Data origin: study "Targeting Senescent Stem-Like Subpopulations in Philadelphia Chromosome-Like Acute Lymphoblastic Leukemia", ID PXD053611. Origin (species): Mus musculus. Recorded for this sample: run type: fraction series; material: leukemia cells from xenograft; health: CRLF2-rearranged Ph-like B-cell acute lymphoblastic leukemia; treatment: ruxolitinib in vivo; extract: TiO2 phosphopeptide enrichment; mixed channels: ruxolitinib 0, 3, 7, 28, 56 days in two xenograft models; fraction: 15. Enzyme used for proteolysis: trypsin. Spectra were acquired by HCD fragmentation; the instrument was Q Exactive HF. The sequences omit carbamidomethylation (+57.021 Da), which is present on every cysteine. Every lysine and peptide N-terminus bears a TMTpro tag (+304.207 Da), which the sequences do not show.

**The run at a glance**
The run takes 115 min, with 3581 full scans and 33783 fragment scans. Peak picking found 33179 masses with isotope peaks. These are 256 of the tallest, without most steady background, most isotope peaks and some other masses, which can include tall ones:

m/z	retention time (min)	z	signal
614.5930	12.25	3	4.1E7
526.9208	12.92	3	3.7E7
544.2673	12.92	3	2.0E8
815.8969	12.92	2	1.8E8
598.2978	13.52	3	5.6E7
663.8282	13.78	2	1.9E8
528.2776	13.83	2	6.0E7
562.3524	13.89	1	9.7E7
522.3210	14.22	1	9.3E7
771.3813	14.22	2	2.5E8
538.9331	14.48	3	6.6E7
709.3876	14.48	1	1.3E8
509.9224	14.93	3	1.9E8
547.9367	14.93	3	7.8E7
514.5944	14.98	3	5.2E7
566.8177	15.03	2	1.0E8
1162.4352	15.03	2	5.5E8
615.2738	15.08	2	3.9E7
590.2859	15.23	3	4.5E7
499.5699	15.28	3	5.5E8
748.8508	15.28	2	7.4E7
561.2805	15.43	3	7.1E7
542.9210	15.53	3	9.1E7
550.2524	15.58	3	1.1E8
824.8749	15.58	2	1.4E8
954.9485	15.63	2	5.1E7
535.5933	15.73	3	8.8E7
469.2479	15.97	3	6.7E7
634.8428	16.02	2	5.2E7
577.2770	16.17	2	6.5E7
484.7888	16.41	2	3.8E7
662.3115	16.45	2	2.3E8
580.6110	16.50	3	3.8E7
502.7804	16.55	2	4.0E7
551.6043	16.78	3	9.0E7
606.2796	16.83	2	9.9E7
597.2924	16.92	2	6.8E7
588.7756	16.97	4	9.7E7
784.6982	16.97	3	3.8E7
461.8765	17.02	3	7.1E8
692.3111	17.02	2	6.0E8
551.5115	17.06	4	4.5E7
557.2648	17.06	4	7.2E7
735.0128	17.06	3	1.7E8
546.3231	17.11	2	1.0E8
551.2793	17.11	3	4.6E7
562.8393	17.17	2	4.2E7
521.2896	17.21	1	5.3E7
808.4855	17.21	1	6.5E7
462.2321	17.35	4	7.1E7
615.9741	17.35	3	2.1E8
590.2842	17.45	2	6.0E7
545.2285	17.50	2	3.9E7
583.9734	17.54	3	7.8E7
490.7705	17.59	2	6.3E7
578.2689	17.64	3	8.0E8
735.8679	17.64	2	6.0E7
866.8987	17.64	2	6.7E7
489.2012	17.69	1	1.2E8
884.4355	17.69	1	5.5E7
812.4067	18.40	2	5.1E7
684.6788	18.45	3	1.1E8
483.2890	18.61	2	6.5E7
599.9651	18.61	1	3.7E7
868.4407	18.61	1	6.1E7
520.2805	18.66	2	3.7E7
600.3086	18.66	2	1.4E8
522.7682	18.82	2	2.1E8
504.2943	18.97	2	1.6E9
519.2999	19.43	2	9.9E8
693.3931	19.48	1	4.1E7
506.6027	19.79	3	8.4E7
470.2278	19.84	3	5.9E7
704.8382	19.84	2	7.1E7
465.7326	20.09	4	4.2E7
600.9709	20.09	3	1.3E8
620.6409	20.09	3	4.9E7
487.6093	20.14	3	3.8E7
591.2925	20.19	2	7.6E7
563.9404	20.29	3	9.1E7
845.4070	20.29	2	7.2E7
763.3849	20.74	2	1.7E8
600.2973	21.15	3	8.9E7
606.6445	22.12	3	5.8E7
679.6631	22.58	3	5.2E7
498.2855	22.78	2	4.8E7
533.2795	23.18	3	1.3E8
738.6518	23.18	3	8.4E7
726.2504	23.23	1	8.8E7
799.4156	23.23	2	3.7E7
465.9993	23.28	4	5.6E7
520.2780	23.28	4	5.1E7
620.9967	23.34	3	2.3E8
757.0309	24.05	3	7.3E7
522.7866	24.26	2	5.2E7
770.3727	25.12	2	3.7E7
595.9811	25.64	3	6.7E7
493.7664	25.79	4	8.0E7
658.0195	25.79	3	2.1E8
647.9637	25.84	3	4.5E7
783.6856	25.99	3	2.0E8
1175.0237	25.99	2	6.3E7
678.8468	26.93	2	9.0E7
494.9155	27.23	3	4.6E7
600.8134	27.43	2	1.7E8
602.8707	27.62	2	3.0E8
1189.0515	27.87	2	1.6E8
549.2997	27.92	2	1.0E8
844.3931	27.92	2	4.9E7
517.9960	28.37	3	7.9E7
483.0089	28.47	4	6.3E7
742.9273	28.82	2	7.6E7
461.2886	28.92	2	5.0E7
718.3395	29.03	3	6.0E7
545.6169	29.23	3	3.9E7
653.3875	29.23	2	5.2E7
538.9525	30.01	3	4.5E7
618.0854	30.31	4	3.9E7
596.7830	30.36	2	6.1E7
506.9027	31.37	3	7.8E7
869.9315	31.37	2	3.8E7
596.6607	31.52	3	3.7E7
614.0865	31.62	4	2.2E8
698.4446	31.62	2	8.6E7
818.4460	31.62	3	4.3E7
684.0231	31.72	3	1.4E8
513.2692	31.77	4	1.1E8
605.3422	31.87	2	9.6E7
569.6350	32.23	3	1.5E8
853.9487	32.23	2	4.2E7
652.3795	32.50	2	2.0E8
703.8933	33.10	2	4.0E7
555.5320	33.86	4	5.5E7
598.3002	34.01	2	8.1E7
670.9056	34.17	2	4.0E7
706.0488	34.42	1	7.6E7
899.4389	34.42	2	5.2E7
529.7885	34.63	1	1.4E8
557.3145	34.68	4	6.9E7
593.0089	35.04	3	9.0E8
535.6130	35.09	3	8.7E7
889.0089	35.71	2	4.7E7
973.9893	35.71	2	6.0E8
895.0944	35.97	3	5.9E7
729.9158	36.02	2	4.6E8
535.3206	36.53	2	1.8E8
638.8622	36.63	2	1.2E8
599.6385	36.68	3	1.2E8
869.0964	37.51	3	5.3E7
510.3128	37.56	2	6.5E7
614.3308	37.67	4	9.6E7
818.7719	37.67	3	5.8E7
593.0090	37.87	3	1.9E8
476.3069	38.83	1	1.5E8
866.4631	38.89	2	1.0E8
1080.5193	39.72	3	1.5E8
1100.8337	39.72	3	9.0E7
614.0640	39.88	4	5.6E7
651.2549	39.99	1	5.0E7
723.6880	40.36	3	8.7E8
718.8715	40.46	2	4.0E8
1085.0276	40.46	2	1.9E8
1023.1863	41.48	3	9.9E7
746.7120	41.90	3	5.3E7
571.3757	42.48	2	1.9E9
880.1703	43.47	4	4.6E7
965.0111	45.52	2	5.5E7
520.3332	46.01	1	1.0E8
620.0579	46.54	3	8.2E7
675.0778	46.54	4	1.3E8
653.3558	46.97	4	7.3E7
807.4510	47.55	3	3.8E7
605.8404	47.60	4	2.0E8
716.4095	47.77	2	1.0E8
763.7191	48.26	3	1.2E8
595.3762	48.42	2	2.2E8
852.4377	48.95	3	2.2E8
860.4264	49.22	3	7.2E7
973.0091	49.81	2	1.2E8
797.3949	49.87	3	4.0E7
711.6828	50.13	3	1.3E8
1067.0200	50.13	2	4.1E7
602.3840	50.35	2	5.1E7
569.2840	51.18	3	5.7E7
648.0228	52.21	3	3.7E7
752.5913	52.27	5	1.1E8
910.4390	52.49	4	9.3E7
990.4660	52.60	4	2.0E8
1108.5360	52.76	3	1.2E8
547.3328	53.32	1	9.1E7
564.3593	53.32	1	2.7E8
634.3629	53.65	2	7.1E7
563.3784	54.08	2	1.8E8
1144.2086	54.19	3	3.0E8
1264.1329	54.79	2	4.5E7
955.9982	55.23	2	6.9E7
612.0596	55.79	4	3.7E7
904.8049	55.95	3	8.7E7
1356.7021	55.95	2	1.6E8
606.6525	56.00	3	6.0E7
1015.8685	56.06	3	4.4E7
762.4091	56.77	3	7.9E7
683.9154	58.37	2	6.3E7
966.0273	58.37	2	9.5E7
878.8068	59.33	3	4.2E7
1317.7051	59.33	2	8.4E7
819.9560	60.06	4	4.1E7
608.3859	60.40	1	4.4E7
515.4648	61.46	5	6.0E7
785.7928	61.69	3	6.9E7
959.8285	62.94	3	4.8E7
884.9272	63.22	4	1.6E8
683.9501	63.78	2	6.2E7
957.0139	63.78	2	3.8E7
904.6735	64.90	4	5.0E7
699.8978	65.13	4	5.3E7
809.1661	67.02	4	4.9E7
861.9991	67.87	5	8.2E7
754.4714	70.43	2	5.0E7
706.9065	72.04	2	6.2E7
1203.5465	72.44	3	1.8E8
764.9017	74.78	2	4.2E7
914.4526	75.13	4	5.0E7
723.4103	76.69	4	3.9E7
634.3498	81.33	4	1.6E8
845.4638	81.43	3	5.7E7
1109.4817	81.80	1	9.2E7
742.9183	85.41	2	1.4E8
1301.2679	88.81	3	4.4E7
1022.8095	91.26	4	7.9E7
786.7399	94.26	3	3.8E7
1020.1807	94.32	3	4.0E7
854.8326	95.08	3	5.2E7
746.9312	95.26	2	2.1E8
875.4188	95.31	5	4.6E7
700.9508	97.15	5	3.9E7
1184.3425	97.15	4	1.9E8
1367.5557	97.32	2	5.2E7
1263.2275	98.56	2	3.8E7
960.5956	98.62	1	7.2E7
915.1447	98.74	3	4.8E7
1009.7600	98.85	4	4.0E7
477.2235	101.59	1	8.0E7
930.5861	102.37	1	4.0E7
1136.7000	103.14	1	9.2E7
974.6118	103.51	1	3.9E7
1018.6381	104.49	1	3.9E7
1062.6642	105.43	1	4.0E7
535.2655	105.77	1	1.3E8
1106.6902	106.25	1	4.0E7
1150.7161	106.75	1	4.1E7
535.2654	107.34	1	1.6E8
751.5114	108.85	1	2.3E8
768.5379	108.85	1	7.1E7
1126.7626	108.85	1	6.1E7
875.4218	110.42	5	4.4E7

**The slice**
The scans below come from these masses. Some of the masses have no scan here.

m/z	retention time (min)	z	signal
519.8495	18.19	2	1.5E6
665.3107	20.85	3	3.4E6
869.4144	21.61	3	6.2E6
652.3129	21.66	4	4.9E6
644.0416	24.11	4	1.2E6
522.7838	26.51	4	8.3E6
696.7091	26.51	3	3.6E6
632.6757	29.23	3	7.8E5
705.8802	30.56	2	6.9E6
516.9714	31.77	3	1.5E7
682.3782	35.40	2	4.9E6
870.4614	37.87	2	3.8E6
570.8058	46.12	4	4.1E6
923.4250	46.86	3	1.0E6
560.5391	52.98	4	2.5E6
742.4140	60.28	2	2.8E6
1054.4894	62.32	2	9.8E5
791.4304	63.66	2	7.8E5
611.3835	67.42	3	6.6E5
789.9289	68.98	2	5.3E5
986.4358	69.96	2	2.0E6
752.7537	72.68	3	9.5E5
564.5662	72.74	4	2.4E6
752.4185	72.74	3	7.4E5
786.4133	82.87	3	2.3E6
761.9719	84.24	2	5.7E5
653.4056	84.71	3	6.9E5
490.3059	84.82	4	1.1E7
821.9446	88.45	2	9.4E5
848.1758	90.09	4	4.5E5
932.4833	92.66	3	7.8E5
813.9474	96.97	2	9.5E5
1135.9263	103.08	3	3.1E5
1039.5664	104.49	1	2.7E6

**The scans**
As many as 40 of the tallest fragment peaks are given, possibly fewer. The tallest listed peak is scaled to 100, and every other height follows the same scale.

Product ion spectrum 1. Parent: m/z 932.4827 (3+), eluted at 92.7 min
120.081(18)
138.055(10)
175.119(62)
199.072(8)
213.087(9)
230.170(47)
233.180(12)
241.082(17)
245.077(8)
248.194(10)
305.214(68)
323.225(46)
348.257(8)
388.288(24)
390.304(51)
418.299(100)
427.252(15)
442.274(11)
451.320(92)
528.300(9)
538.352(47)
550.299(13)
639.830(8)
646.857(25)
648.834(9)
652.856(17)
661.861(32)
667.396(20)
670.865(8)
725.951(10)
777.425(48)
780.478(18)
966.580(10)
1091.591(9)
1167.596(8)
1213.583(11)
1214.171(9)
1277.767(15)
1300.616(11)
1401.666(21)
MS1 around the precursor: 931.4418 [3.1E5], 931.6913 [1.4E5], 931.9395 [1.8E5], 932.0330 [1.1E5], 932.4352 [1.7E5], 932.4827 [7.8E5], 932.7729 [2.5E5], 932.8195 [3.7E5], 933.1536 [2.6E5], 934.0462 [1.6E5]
Marked peaks:
418.30 → b1
451.32 → y1
305.21 → tag ion
390.30 → a1
538.35 → y2
667.40 → y3
780.48 → y4
1277.77 → y9
966.58 → y6
528.30 → b7-H3PO4 2+
Best hit: LPNNS[Phospho]SRPST[Phospho]PTISVLESK
Certainty: outside chance, 35%
Other candidates: LPNNSS[Phospho]RPST[Phospho]PTISVLESK (outside chance, 20%); LPNNS[Phospho]SRPS[Phospho]TPTISVLESK (outside chance, 15%); LPNNSS[Phospho]RPS[Phospho]TPTISVLESK (outside chance, 5%); other (outside chance, 25%)
The fragments leave the site open.

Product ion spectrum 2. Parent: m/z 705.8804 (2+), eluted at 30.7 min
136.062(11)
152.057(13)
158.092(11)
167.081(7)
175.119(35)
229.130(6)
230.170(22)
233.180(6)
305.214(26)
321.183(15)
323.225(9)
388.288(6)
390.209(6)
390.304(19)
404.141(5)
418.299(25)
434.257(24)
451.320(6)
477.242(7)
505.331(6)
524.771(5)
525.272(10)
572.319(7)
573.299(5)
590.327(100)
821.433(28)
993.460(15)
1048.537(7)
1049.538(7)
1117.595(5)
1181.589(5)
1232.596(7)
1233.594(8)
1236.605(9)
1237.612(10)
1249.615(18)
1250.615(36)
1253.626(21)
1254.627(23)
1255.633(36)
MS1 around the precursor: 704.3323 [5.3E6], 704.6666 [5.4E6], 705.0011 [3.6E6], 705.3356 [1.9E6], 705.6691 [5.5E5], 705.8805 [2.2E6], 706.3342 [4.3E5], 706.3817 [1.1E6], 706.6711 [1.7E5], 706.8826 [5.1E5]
Marked peaks:
590.33 → y6
175.12 → y1
821.43 → b5
305.21 → tag ion
418.30 → b1
390.30 → a1
993.46 → y10
158.09 → y1-NH3
477.24 → y5
572.32 → y6-H2O
390.21 → y4
229.13 → y2-NH3
505.33 → b2
573.30 → y6-NH3
404.14 → internal SNSD
Best hit: ISNSDLSGSAR
Certainty: secure, 99%

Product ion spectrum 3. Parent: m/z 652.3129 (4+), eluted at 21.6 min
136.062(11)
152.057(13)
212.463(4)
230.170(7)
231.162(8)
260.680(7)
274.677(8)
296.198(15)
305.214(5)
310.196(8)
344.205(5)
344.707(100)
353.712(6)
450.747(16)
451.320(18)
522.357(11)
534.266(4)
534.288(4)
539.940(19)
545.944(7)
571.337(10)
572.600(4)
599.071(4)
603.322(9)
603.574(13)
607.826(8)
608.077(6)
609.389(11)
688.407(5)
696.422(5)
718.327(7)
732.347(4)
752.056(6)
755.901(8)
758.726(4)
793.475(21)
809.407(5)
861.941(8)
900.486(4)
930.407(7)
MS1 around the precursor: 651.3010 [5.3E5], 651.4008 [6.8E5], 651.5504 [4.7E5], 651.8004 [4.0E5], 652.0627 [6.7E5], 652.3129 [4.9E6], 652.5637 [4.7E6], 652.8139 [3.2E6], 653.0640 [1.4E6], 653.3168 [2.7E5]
Marked peaks:
344.71 → b4-H3PO4 2+
793.48 → y5
451.32 → y1
450.75 → b6-H3PO4 2+
522.36 → y2
609.39 → y3
310.20 → b3 2+
274.68 → b2 2+
231.16 → b1 2+
861.94 → y13-H3PO4 2+
755.90 → y11-H3PO4 2+
688.41 → b4-H3PO4
305.21 → tag ion
696.42 → y4
900.49 → b6-H3PO4
Best hit: RSAS[Phospho]PDYNRTNS[Phospho]PSSAK
Certainty: probable, 85%
Other candidates: RSAS[Phospho]PDYNRT[Phospho]NSPSSAK (outside chance, 15%)
The fragments leave the site open.

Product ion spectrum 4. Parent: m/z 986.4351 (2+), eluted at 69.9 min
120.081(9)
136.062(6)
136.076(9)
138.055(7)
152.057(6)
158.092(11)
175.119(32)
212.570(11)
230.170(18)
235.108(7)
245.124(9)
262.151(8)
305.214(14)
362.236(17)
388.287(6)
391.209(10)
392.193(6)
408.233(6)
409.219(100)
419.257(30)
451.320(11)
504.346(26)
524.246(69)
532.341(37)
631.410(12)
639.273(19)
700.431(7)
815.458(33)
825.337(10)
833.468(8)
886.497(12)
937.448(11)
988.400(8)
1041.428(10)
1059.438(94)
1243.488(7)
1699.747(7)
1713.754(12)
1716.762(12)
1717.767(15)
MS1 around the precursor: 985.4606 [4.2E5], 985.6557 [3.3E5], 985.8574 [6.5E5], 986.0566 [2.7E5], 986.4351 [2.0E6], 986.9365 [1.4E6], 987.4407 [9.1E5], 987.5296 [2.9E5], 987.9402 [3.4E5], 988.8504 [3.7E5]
Marked peaks:
409.22 → y3
1059.44 → y9
524.25 → y4
532.34 → b3
815.46 → b6-H3PO4
175.12 → y1
419.26 → b2
504.35 → a3
639.27 → y5
362.24 → b1
305.21 → tag ion
631.41 → b4
886.50 → b7-H3PO4
158.09 → y1-NH3
937.45 → precursor-H3PO4 2+
825.34 → y7
1041.43 → y9-H2O
391.21 → y3-H2O
120.08 → immonium F
245.12 → y2-NH3
136.08 → immonium Y
988.40 → y8
262.15 → y2
700.43 → b5-H3PO4
235.11 → internal AY
1243.49 → y11-H3PO4
392.19 → y3-NH3
Best hit: GGLVS[Phospho]DAYGEDDFSR
Certainty: secure, 99%

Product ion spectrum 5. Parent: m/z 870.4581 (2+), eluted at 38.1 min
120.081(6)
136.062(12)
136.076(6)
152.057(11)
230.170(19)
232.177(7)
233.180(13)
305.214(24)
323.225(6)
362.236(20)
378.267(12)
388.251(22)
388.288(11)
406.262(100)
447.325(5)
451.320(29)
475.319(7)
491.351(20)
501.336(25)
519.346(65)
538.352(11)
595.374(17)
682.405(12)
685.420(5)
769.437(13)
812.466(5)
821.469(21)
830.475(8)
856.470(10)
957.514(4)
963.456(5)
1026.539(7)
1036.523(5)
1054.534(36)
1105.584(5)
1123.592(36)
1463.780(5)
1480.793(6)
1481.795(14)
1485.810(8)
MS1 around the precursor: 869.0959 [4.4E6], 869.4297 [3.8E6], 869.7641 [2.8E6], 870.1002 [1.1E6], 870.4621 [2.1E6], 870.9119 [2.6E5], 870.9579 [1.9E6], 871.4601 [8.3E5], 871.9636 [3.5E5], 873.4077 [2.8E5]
Marked peaks:
406.26 → b1
519.35 → b2
1123.59 → y9-H3PO4
451.32 → y1
501.34 → b2-H2O
305.21 → tag ion
821.47 → precursor-H3PO4 2+
491.35 → a2
595.37 → y3
769.44 → y5
682.41 → y4
378.27 → a1
538.35 → y2
856.47 → y6
1026.54 → y8-H3PO4
685.42 → b4-H3PO4
957.51 → y7
Best hit: TLPS[Phospho]TSSSGSK
Certainty: secure, 98%

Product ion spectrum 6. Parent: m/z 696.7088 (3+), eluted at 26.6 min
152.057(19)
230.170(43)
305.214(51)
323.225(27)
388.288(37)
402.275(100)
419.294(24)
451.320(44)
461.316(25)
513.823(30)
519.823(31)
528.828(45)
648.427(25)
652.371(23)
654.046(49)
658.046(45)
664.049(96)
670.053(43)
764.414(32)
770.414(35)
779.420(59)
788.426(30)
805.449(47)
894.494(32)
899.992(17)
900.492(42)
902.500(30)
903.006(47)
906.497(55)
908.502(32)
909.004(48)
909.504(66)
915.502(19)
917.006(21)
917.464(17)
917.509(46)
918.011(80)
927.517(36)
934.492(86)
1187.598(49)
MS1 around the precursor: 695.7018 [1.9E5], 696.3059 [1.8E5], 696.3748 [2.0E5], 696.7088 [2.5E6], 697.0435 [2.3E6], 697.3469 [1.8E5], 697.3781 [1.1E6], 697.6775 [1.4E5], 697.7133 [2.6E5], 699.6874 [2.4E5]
Marked peaks:
402.28 → y4 2+
664.05 → precursor-H3PO4 3+
934.49 → b5
906.50 → a5
305.21 → tag ion
1187.60 → b8-H3PO4
805.45 → b4
528.83 → y7-H3PO4 2+
451.32 → y1
770.41 → b11-H3PO4 2+
788.43 → b4-NH3
461.32 → b1
917.46 → b5-NH3
Best hit: RNTEEPSS[Phospho]PVRK
Certainty: probable, 85%
Other candidates: other (outside chance, 15%)

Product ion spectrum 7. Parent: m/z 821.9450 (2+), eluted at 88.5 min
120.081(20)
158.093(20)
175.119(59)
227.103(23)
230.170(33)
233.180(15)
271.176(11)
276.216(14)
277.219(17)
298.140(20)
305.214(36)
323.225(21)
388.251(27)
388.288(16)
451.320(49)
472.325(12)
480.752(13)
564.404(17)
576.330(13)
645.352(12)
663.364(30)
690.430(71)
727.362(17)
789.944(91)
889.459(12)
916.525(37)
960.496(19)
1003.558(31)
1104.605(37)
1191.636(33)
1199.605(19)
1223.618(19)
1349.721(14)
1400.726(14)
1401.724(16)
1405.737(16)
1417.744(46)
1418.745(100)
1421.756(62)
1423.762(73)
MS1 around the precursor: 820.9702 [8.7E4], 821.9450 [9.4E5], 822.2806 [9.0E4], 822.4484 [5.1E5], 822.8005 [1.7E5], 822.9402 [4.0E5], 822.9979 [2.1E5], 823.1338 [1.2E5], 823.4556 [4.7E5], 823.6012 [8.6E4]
Marked peaks:
789.94 → precursor-CH4SO 2+
690.43 → y6
175.12 → y1
916.53 → y8
1104.61 → y10
305.21 → tag ion
1191.64 → y11
1003.56 → y9
663.36 → b4-CH4SO
120.08 → immonium F
298.14 → internal PEA
158.09 → y1-NH3
960.50 → b7-CH4SO
727.36 → b4
576.33 → b3-CH4SO
889.46 → b6-CH4SO
472.33 → y4
271.18 → y2-NH3
Best hit: M[Oxidation]STSPEAFLALR
Certainty: secure, 99%

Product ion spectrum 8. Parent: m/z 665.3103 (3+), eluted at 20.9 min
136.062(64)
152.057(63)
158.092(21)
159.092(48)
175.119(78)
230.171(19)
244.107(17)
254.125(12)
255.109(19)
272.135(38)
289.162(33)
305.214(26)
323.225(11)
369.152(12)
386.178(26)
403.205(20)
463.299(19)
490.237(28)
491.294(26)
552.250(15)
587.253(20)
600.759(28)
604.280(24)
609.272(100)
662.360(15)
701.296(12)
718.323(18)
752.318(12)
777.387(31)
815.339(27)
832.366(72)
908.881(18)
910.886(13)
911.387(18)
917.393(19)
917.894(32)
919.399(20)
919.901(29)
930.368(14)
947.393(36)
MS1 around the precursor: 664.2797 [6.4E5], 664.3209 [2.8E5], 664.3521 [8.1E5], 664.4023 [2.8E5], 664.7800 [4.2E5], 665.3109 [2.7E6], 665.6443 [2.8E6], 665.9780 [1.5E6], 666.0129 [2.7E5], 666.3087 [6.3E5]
Marked peaks:
609.27 → y10 2+
175.12 → y1
832.37 → y7
159.09 → immonium W
272.14 → y2-NH3
947.39 → y8
289.16 → y2
777.39 → b4
600.76 → y10-NH3 2+
490.24 → y4
815.34 → y7-NH3
386.18 → y3-NH3
305.21 → tag ion
491.29 → b1
604.28 → y5
158.09 → y1-NH3
403.21 → y3
587.25 → y5-NH3
463.30 → a1
718.32 → y6
662.36 → b3
552.25 → y9 2+
930.37 → y8-NH3
752.32 → y13 2+
701.30 → y6-NH3
Best hit: WGNN[Deamidated]NRDNNNSNNR
Certainty: secure, 98%

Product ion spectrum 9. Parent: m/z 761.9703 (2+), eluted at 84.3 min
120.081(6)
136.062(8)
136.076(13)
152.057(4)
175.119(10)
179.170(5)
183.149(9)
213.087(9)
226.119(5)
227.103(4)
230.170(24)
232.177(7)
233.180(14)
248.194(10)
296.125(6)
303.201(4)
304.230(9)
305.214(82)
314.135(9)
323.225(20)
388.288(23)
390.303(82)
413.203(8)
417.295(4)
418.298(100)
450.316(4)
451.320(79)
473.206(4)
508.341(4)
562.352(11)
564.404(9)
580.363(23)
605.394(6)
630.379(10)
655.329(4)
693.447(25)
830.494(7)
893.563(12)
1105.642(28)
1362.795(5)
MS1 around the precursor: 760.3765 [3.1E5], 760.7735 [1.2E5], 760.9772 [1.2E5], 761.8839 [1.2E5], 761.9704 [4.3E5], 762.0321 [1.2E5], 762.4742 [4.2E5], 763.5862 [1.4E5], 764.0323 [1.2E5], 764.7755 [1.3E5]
Marked peaks:
418.30 → b1
390.30 → a1
305.21 → tag ion
451.32 → y1
1105.64 → y7
693.45 → y3
580.36 → y2
893.56 → y5
562.35 → y2-H2O
630.38 → b3
213.09 → internal PD
314.14 → internal PDT
413.20 → internal PDTV
830.49 → b5
296.13 → internal PDT-H2O
655.33 → internal PDTVLE
Best hit: LPDTVLEK
Certainty: secure, 98%

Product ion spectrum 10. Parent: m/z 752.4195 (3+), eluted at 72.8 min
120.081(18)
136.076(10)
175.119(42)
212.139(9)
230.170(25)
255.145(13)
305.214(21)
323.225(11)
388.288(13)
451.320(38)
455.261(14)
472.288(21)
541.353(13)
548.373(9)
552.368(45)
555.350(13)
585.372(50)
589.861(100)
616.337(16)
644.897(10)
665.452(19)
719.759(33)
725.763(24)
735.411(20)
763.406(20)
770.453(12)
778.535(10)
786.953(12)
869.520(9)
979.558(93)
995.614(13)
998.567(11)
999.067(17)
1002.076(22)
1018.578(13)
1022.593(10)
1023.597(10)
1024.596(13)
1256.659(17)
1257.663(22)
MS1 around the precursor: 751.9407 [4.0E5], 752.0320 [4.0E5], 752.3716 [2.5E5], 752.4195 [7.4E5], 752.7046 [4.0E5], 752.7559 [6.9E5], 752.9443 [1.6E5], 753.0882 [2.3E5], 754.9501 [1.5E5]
Marked peaks:
589.86 → b5-H3PO4 2+
979.56 → y9
585.37 → y5
175.12 → y1
719.76 → precursor-H3PO4 3+
305.21 → tag ion
472.29 → y4
455.26 → y4-NH3
555.35 → b4 2+
786.95 → b9-H3PO4 2+
Best hit: KRSES[Phospho]PPAELPSLR
Certainty: probable, 90%

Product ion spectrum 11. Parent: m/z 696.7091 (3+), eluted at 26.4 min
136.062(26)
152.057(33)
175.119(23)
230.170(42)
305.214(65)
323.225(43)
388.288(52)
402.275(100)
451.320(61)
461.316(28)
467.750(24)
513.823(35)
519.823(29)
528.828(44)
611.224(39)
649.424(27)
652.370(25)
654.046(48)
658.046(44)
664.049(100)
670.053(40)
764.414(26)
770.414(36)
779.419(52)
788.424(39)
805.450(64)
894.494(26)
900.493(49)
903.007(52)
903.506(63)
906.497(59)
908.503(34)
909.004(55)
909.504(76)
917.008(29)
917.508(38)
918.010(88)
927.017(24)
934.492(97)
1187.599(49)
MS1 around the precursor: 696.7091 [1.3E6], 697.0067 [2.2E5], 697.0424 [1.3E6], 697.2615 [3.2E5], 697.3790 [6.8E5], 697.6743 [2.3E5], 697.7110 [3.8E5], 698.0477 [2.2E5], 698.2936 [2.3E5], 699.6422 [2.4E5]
Same precursor as scan 6 and at about the same time. The peaks in common include that scan's b1, b4, b5, y1 and y4 2+.
Marked peaks:
402.28 → y4 2+
664.05 → precursor-H3PO4 3+
934.49 → b5
305.21 → tag ion
805.45 → b4
451.32 → y1
906.50 → a5
1187.60 → b8-H3PO4
528.83 → y7-H3PO4 2+
788.42 → b4-NH3
770.41 → b11-H3PO4 2+
461.32 → b1
467.75 → b5 2+
Best hit: RNTEEPSS[Phospho]PVRK
Certainty: probable, 85%
Other candidates: other (outside chance, 15%)

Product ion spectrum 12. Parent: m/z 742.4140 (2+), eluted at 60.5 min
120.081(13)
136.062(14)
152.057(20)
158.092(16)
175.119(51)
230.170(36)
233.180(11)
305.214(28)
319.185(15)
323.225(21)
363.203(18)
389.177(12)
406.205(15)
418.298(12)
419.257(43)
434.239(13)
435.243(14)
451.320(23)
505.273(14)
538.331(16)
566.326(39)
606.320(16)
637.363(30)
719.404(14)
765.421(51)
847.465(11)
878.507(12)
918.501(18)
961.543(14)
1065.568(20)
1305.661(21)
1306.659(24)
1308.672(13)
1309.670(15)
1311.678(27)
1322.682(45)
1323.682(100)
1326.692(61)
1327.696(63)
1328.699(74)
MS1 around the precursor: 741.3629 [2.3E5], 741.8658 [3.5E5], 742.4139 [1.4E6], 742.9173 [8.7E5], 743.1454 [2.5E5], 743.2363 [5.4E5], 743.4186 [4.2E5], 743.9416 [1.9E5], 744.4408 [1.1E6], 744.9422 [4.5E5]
Marked peaks:
175.12 → y1
765.42 → b4
419.26 → b1
566.33 → b2
637.36 → b3
305.21 → tag ion
1065.57 → y10
918.50 → y9
538.33 → a2
606.32 → y6
158.09 → y1-NH3
406.21 → y4
719.40 → y7
961.54 → b6-H2O
505.27 → y5
120.08 → immonium F
389.18 → y4-NH3
878.51 → b5
847.47 → y8
Best hit: NFAQLTVSGSR
Certainty: secure, 99%

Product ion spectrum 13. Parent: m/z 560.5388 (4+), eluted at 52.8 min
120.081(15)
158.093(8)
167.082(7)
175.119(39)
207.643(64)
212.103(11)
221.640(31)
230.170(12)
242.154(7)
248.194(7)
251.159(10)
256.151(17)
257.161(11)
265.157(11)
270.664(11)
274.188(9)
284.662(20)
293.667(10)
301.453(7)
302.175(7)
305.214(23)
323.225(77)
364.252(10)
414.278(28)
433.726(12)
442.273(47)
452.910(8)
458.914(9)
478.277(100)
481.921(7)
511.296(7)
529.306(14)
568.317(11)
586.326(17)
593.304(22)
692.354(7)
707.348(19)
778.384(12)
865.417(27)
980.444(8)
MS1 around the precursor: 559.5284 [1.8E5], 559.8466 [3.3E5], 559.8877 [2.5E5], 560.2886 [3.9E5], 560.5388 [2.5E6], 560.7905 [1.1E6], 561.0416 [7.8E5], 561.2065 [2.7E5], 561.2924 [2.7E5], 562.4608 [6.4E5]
Marked peaks:
442.27 → b1
175.12 → y1
221.64 → b1 2+
414.28 → a1
305.21 → tag ion
284.66 → b3-H2O 2+
256.15 → b2-H2O 2+
586.33 → b3
529.31 → b2
568.32 → b3-H2O
265.16 → b2 2+
293.67 → b3 2+
158.09 → y1-NH3
511.30 → b2-H2O
Best hit: HSGTSKSS[Phospho]SLPSYGR
Certainty: outside chance, 10%
Other candidates: HSGTSKSSSLPS[Phospho]YGR (outside chance, 5%); HSGTSKSSS[Phospho]LPSYGR (outside chance, 5%); HSGTSKS[Phospho]SSLPSYGR (outside chance, 5%); other (favoured, 75%)
The fragments leave the site open.

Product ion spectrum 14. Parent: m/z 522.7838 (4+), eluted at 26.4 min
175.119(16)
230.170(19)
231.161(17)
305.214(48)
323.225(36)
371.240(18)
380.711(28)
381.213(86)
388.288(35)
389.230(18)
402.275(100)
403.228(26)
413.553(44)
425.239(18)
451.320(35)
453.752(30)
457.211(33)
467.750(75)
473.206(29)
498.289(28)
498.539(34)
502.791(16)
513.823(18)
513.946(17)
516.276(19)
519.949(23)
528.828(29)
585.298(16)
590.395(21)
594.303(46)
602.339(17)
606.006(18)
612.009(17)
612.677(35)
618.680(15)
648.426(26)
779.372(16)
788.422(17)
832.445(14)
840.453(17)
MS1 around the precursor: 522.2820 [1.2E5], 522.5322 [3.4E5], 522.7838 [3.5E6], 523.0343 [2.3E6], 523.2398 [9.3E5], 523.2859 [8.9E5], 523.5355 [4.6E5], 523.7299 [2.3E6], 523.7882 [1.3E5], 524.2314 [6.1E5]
Same neutral mass as scan 11, at another charge and at about the same time. Recurring here: that scan's b5 2+, y1 and y4 2+.
Marked peaks:
402.28 → y4 2+
467.75 → b5 2+
305.21 → tag ion
594.30 → b8-H3PO4 2+
451.32 → y1
498.54 → precursor-H3PO4 4+ iso1
528.83 → y7-H3PO4 2+
498.29 → precursor-H3PO4 4+
403.23 → b4 2+
590.40 → y2-NH3
516.28 → b6 2+
231.16 → b1 2+
788.42 → b4-NH3
Best hit: RNTEEPSS[Phospho]PVRK
Certainty: probable, 90%
Other candidates: RNTEEPS[Phospho]SPVRK (outside chance, 5%)
The fragments leave the site open.

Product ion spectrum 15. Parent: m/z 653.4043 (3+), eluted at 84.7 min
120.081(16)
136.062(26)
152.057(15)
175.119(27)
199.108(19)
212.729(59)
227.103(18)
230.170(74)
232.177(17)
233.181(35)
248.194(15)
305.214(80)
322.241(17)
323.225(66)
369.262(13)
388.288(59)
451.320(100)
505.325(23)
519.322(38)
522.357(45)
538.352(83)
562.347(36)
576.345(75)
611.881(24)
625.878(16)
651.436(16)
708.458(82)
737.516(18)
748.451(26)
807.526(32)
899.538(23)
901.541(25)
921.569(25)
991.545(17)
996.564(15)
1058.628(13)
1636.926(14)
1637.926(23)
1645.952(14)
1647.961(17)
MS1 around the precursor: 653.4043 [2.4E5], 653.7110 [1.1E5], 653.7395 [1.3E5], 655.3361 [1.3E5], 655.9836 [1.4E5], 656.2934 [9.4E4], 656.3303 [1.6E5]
Marked peaks:
451.32 → y1
538.35 → y2
708.46 → y4
305.21 → tag ion
576.35 → b4 2+
519.32 → b3 2+
807.53 → y5
921.57 → y6
737.52 → b1
625.88 → b5 2+
651.44 → y3
369.26 → b1 2+
1058.63 → y7
Best hit: KYHNVGLSK
Certainty: secure, 99%

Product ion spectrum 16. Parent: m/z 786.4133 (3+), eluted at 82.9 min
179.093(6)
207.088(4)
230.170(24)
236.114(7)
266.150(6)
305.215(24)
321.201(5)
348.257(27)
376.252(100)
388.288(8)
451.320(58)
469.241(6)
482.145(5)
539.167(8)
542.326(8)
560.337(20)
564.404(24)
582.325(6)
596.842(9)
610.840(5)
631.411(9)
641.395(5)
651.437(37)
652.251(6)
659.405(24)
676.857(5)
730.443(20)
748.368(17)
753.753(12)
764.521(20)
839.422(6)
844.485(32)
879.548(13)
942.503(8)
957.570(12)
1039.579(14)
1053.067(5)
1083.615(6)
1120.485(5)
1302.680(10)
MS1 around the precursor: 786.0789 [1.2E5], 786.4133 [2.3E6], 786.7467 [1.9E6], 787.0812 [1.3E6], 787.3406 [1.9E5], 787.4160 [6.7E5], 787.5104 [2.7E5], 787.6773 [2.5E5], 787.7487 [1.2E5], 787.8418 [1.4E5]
Marked peaks:
376.25 → b1
451.32 → y1
651.44 → y3
844.49 → b6
348.26 → a1
659.41 → b4
564.40 → y2
305.22 → tag ion
730.44 → b5
764.52 → y4
560.34 → b3
748.37 → b12-H3PO4 2+
1039.58 → y6
879.55 → y5
957.57 → b7
753.75 → precursor-H3PO4 3+
1302.68 → y9-H3PO4
631.41 → a4
542.33 → b3-H2O
942.50 → y15-H3PO4 2+
582.33 → internal PSVANI
469.24 → internal PSVAN
1083.62 → b9-H3PO4
641.40 → b4-H2O
610.84 → b10-H3PO4 2+
Best hit: APSVANIGS[Phospho]HCDLSLK
Certainty: secure, 99%

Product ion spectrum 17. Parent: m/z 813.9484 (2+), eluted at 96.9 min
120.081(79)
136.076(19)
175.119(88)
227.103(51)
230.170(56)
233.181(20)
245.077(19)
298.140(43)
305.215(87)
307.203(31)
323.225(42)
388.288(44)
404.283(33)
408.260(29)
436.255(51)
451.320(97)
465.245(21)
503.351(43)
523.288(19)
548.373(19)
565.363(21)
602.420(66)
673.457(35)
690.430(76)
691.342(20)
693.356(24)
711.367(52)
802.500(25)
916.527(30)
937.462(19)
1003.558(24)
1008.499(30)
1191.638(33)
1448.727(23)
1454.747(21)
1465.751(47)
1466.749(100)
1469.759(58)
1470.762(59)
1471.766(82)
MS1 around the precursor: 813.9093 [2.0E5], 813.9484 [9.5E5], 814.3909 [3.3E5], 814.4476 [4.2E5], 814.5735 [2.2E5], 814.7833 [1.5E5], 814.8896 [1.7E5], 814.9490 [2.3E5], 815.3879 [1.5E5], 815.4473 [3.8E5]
Against scan 7, the neutral mass is about 15.99 Da lighter. Shared peaks include that scan's y1, y6, y8, y9 and y11. Shifted by that mass: scan 7's b4 to 711.37.
Marked peaks:
175.12 → y1
305.22 → tag ion
120.08 → immonium F
690.43 → y6
711.37 → b4
436.26 → b1
298.14 → internal PEA
1191.64 → y11
916.53 → y8
1008.50 → b7
408.26 → a1
1003.56 → y9
693.36 → b4-H2O
523.29 → b2
937.46 → b6
Best hit: MSTSPEAFLALR
Certainty: secure, 99%

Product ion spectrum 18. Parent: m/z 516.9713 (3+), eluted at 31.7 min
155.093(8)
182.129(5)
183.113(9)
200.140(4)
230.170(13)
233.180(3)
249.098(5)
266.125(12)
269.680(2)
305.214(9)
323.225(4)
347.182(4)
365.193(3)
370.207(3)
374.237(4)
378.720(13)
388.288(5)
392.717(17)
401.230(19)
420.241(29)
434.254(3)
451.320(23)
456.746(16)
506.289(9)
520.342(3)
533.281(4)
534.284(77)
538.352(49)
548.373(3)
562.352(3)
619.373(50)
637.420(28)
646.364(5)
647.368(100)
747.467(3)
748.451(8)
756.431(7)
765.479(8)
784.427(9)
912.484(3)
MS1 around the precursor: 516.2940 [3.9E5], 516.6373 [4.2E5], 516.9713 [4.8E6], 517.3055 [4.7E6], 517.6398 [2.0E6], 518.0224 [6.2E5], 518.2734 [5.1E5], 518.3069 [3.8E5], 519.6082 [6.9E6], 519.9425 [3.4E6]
Marked peaks:
647.37 → b3
534.28 → b2
619.37 → a3
538.35 → y2
420.24 → b1
637.42 → y3
451.32 → y1
392.72 → b4 2+
456.75 → b5 2+
266.13 → internal HQ
305.21 → tag ion
784.43 → b4
765.48 → y4
748.45 → y4-NH3
756.43 → a4
374.24 → y4-H2O 2+
747.47 → y4-H2O
520.34 → y2-H2O
365.19 → internal NLH
912.48 → b5
269.68 → y2 2+
Best hit: DNLHQVSK
Certainty: secure, 99%

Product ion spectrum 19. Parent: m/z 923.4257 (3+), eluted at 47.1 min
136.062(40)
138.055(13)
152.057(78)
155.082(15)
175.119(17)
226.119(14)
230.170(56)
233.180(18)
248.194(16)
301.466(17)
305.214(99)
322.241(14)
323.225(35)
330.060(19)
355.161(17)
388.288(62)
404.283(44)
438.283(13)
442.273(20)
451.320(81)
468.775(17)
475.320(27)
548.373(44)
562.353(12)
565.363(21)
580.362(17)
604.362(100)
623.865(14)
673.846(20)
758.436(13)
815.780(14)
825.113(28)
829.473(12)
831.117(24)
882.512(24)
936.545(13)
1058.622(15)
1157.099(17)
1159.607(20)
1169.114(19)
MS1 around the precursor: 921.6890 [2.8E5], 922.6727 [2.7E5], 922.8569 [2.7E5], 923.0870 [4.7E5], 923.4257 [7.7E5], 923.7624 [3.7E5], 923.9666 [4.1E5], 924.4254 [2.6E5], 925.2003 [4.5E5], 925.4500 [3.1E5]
Marked peaks: none made
Best hit: unknown

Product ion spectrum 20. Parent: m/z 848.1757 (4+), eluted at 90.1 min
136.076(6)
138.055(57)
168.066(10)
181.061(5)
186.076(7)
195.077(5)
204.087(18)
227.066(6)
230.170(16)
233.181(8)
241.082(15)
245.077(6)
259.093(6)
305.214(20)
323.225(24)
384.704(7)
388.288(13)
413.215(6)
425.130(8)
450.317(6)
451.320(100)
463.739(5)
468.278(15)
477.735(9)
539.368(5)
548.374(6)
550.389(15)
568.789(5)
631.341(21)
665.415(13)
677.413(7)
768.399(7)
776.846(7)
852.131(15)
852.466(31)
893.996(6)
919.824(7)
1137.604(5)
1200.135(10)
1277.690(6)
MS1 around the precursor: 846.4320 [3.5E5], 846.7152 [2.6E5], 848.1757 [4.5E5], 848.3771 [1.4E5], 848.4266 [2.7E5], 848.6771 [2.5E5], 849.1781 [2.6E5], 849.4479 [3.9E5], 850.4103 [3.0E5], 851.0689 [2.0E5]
Marked peaks:
451.32 → y1
138.06 → HexNAc fragment
852.47 → y12-NH3 2+
631.34 → b2
305.21 → tag ion
204.09 → HexNAc
468.28 → b1
852.13 → Y1 3+
168.07 → HexNAc-2H2O
477.74 → b5 2+
186.08 → HexNAc-H2O
919.82 → Y2 3+
768.40 → b3
384.70 → b3 2+
413.22 → b4 2+
1277.69 → Y1 2+
136.08 → immonium Y
568.79 → b7-H2O 2+
Best hit: YYHGELSYLN[Glycan:HexNAc2Hex3Fuc1]VTRK
Certainty: probable, 90%

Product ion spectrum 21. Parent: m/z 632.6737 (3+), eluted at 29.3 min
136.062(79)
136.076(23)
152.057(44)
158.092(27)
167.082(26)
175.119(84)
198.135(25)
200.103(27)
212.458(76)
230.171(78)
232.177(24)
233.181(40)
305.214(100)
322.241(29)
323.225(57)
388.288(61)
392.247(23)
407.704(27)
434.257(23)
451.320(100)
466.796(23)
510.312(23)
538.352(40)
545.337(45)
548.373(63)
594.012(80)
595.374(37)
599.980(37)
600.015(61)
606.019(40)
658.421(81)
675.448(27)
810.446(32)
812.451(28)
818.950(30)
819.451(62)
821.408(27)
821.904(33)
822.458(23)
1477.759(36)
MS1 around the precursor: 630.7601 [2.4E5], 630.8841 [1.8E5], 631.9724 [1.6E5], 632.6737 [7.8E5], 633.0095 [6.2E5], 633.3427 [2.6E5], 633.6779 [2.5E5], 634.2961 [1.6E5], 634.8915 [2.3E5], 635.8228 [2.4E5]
Marked peaks:
451.32 → y1
305.21 → tag ion
658.42 → b3-NH3
600.02 → precursor-H3PO4 3+
545.34 → b2-NH3
538.35 → y2
595.37 → y3
675.45 → b3
Best hit: RTLPSTSSS[Phospho]GSK
Certainty: outside chance, 25%
Other candidates: RTLPSTS[Phospho]SSGSK (outside chance, 20%); RTLPSTSS[Phospho]SGSK (outside chance, 15%); RTLPS[Phospho]TSSSGSK (outside chance, 10%); other (outside chance, 30%)
The fragments leave the site open.

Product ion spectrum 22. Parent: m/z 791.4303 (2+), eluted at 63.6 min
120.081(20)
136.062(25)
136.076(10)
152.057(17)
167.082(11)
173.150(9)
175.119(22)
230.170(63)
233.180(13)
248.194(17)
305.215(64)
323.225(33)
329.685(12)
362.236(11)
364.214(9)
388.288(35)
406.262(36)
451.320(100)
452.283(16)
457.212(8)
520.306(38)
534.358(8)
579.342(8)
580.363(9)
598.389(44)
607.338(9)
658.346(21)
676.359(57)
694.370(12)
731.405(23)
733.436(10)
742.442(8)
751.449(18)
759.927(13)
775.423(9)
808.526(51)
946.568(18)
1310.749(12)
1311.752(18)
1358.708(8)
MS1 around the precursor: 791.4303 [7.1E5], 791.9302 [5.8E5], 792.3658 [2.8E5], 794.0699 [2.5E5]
Marked peaks:
451.32 → y1
305.22 → tag ion
676.36 → b4-H3PO4
808.53 → y4
598.39 → y2
520.31 → b2
406.26 → b1
120.08 → immonium F
607.34 → b3
579.34 → a3
742.44 → precursor-H3PO4 2+
Best hit: TNSS[Phospho]PLFK
Certainty: secure, 99%

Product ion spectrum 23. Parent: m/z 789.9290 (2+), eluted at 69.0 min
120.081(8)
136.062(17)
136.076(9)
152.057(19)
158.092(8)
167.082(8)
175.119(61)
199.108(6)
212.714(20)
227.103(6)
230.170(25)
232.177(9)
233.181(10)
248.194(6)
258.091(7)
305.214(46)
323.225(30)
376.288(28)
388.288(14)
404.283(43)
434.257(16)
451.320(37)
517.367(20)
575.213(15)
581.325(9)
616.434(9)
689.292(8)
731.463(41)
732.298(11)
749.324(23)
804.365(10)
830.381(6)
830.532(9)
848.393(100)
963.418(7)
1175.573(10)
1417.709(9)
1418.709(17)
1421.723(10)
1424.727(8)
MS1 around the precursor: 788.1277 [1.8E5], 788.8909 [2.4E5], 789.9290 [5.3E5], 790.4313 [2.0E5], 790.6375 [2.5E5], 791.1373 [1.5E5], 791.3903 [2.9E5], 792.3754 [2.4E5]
Marked peaks:
848.39 → y7
175.12 → y1
305.21 → tag ion
404.28 → b1
731.46 → b4
376.29 → a1
749.32 → y6
517.37 → b2
575.21 → internal PCTTD
732.30 → y6-NH3
1175.57 → y10
830.53 → b5
616.43 → b3
158.09 → y1-NH3
963.42 → y8
258.09 → internal PC
830.38 → y7-H2O
Best hit: VLVDVPCTTDR
Certainty: secure, 99%

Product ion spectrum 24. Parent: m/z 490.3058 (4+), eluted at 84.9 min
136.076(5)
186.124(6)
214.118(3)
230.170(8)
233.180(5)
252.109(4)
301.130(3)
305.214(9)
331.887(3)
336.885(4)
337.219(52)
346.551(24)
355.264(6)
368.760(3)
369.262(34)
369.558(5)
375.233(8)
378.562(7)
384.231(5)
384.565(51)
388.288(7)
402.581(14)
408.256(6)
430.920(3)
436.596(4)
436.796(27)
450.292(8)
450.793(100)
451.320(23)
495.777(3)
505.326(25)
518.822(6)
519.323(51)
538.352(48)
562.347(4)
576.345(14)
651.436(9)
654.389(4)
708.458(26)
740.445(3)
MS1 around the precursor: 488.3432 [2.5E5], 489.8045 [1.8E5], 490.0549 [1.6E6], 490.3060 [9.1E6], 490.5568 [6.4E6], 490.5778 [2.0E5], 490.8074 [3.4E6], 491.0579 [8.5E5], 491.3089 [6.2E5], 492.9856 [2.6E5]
Same neutral mass as scan 15, in a different charge state and at about the same time. Recurring here: that scan's b1 2+, b3 2+, b4 2+, y1, y2, y3 and y4.
Marked peaks:
450.79 → b2 2+
384.57 → b4 3+
519.32 → b3 2+
538.35 → y2
369.26 → b1 2+
708.46 → y4
346.55 → b3 3+
451.32 → y1
576.35 → b4 2+
305.21 → tag ion
651.44 → y3
186.12 → internal NV-CO
136.08 → immonium Y
654.39 → b6 2+
252.11 → internal HN
436.60 → b6 3+
214.12 → internal NV
301.13 → internal YH
Best hit: KYHNVGLSK
Certainty: secure, 99%

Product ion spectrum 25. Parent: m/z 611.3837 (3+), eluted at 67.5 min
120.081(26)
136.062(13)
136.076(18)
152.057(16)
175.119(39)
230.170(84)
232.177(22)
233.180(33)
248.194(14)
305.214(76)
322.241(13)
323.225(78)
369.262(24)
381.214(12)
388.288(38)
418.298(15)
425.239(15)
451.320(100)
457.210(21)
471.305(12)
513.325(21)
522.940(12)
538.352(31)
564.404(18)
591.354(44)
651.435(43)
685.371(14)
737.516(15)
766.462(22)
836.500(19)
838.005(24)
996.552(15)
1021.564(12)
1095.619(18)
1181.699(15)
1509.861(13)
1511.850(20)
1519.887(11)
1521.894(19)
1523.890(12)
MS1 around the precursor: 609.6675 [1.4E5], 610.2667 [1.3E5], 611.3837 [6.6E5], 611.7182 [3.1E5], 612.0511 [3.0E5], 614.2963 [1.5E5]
Marked peaks:
451.32 → y1
305.21 → tag ion
591.35 → b5 2+
651.44 → y3
538.35 → y2
369.26 → b1 2+
766.46 → y4
1095.62 → y7
737.52 → b1
996.55 → y6
1181.70 → b5
Best hit: KVTEDLSK
Certainty: secure, 99%

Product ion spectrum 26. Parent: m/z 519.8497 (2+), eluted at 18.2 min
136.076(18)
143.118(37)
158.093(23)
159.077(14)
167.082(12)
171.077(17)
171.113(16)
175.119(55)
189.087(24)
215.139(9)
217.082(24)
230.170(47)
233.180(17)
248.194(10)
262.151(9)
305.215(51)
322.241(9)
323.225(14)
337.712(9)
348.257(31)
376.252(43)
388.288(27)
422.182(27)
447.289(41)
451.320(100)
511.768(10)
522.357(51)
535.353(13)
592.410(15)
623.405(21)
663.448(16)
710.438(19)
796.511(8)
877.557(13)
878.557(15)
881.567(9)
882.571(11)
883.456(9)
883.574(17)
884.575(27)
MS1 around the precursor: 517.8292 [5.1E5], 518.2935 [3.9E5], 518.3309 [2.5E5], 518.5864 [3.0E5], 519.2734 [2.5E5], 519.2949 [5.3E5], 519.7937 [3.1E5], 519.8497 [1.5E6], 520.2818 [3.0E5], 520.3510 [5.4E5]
Marked peaks: none made
Best hit: no confident match

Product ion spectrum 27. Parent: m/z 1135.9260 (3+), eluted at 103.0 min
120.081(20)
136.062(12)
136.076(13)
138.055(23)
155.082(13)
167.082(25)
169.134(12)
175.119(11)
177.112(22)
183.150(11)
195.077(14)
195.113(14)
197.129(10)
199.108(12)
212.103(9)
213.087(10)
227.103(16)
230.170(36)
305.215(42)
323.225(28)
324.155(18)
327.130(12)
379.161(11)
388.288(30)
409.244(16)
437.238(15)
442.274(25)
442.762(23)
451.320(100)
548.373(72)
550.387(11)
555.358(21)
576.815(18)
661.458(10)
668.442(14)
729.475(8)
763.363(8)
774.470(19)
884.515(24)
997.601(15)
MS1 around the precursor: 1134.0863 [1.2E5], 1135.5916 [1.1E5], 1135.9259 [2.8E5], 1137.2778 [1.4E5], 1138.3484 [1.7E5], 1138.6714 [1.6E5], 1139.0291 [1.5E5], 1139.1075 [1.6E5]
Marked peaks:
451.32 → y1
548.37 → y2
305.22 → tag ion
442.27 → b1
884.52 → b5
442.76 → b5 2+
555.36 → b2
774.47 → y4
576.82 → y8-H3PO4 2+
324.16 → internal PPE
227.10 → internal PE
997.60 → b6
437.24 → internal LPPE
195.11 → internal PP
668.44 → b3
155.08 → internal PG
199.11 → internal PE-CO
327.13 → internal PGGD
213.09 → internal DP
212.10 → internal PGG
Best hit: HLLTDLPLPPELPGGDPSPPDS[Phospho]PEPK at M+2
Certainty: favoured, 80%
Other candidates: HLLTDLPLPPELPGGDPS[Phospho]PPDSPEPK at M+2 (outside chance, 10%); other (outside chance, 10%)
The fragments leave the site open.

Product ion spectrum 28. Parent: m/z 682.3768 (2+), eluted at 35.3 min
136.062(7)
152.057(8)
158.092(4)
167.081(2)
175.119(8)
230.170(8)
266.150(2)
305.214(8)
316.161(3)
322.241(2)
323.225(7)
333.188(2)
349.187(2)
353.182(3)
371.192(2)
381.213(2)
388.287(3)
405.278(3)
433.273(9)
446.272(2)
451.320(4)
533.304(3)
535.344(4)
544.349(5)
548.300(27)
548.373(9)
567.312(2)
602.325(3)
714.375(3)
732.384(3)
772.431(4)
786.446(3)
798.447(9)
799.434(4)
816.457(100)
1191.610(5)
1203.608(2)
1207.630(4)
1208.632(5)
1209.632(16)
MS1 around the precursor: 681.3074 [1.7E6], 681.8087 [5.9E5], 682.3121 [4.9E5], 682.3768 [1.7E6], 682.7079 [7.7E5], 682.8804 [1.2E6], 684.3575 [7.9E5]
Marked peaks:
816.46 → y8
548.30 → b2
798.45 → y8-H2O
433.27 → b1
175.12 → y1
305.21 → tag ion
158.09 → y1-NH3
799.43 → y8-NH3
316.16 → y3-NH3
533.30 → y5
732.38 → b4
714.38 → b4-H2O
405.28 → a1
371.19 → internal PSVS
446.27 → y4
333.19 → y3
Best hit: QDPSVSLTGR
Certainty: secure, 99%

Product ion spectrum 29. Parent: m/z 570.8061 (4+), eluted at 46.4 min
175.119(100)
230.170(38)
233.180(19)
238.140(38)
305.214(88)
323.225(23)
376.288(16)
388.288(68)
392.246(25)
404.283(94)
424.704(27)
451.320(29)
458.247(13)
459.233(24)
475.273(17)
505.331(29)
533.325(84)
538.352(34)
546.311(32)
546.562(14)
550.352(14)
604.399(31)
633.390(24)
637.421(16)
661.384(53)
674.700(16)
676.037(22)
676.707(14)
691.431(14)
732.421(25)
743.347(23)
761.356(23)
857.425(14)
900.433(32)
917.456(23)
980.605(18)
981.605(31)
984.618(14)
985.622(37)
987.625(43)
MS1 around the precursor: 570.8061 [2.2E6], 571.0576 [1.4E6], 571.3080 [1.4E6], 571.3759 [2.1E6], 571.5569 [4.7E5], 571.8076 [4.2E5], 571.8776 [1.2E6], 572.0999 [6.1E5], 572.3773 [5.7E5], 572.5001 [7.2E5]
Marked peaks:
175.12 → y1
404.28 → b1
305.21 → tag ion
533.33 → b2
661.38 → b3
238.14 → y4 2+
546.31 → precursor-H3PO4 4+
505.33 → a2
732.42 → b4
459.23 → y8-H3PO4 2+
633.39 → b6 2+
917.46 → y8-H3PO4
475.27 → y4
376.29 → a1
546.56 → precursor-H3PO4 4+ iso1
458.25 → y4-NH3
Best hit: VEQATKPS[Phospho]FESGRR
Certainty: secure, 98%

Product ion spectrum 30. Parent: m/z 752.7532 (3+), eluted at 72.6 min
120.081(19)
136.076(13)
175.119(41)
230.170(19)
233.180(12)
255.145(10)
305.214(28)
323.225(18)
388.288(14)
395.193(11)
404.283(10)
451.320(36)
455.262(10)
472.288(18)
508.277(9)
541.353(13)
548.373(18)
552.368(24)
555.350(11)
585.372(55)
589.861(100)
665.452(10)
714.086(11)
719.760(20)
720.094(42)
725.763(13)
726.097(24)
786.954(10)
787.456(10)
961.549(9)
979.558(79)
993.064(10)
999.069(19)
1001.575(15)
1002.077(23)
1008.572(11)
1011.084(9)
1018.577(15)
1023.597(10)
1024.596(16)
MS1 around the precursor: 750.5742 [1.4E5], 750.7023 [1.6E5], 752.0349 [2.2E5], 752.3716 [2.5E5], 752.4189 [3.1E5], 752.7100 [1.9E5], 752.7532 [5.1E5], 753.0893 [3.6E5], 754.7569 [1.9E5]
Marked peaks:
589.86 → b5-H3PO4 2+
979.56 → y9
585.37 → y5
720.09 → precursor-H3PO4 3+ iso1
175.12 → y1
305.21 → tag ion
719.76 → precursor-H3PO4 3+
472.29 → y4
555.35 → b4 2+
395.19 → internal PPAE
787.46 → b9-H3PO4 2+ iso1
455.26 → y4-NH3
786.95 → b9-H3PO4 2+
508.28 → internal PPAEL
961.55 → y9-H2O
Best hit: KRSES[Phospho]PPAELPSLR at M+1
Certainty: probable, 90%

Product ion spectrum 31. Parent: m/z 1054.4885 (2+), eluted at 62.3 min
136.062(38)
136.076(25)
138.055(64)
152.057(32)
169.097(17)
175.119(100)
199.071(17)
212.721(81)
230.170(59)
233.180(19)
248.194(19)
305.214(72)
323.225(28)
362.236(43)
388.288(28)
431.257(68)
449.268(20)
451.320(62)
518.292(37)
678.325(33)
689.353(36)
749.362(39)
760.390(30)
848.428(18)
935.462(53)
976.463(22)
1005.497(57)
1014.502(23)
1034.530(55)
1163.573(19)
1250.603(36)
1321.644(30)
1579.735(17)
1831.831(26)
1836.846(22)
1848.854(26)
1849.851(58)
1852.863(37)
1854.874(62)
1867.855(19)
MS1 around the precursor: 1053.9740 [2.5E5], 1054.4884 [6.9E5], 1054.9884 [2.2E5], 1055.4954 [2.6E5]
Marked peaks:
175.12 → y1
305.21 → tag ion
431.26 → b2-H3PO4
1005.50 → precursor-H3PO4 2+
1034.53 → y9
935.46 → y8
362.24 → b1
749.36 → y6
518.29 → y4
689.35 → b5-H3PO4
1250.60 → y11
678.33 → y5
1321.64 → y12
760.39 → b6-H3PO4
976.46 → b8-H3PO4
1163.57 → y10
848.43 → y7
1579.74 → y15
Best hit: GS[Phospho]SGNASEVSVACLTER
Certainty: favoured, 70%
Other candidates: GSS[Phospho]GNASEVSVACLTER (outside chance, 25%)
The fragments leave the site open.

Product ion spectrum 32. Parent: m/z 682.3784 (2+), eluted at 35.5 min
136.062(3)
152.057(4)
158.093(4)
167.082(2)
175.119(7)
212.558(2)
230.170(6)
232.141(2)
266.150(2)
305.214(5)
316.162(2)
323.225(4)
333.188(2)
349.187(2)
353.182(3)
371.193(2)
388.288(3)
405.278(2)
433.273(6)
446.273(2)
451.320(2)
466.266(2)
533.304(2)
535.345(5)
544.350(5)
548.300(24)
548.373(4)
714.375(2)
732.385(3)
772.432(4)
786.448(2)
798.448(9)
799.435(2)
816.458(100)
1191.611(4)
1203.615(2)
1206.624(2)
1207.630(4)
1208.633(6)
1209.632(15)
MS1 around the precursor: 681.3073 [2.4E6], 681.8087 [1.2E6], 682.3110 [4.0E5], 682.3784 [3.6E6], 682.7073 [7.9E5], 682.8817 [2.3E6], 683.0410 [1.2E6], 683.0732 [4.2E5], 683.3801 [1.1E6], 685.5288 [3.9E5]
Same precursor as scan 28 and at about the same time. Shared peaks include scan 28's b1, b2, b4, y1, y3, y4, y5 and y8.
Marked peaks:
816.46 → y8
548.30 → b2
798.45 → y8-H2O
175.12 → y1
433.27 → b1
305.21 → tag ion
158.09 → y1-NH3
732.39 → b4
405.28 → a1
333.19 → y3
799.44 → y8-NH3
533.30 → y5
714.38 → b4-H2O
316.16 → y3-NH3
371.19 → internal PSVS
232.14 → y2
446.27 → y4
Best hit: QDPSVSLTGR
Certainty: secure, 99%

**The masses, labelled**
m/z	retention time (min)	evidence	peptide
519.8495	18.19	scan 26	unlabelled
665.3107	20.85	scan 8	WGNN[Deamidated]NRDNNNSNNR
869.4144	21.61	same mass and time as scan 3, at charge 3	RSAS[Phospho]PDYNRTNS[Phospho]PSSAK (site uncertain)
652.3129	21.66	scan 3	RSAS[Phospho]PDYNRTNS[Phospho]PSSAK (site uncertain)
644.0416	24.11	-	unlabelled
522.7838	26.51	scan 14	RNTEEPSS[Phospho]PVRK (site uncertain)
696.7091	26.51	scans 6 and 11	RNTEEPSS[Phospho]PVRK
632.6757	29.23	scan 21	RTLPSTSSS[Phospho]GSK (only a guess)
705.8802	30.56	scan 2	ISNSDLSGSAR
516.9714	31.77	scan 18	DNLHQVSK
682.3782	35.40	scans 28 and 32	QDPSVSLTGR
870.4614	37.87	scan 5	TLPS[Phospho]TSSSGSK
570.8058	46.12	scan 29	VEQATKPS[Phospho]FESGRR
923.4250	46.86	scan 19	unlabelled
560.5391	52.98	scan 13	HSGTSKSS[Phospho]SLPSYGR (only a guess)
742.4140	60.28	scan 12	NFAQLTVSGSR
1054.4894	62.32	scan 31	GS[Phospho]SGNASEVSVACLTER (site uncertain)
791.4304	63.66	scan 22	TNSS[Phospho]PLFK
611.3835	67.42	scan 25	KVTEDLSK
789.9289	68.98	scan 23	VLVDVPCTTDR
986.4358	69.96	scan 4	GGLVS[Phospho]DAYGEDDFSR
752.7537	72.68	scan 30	KRSES[Phospho]PPAELPSLR at M+1
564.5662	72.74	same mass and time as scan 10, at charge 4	KRSES[Phospho]PPAELPSLR
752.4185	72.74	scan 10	KRSES[Phospho]PPAELPSLR
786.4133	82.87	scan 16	APSVANIGS[Phospho]HCDLSLK
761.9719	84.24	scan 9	LPDTVLEK
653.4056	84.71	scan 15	KYHNVGLSK
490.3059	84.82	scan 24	KYHNVGLSK
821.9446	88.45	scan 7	M[Oxidation]STSPEAFLALR
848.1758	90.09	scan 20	YYHGELSYLN[Glycan:HexNAc2Hex3Fuc1]VTRK
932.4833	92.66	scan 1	LPNNS[Phospho]SRPST[Phospho]PTISVLESK (only a guess)
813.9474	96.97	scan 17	MSTSPEAFLALR
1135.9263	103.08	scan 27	HLLTDLPLPPELPGGDPSPPDS[Phospho]PEPK at M+2 (site uncertain)
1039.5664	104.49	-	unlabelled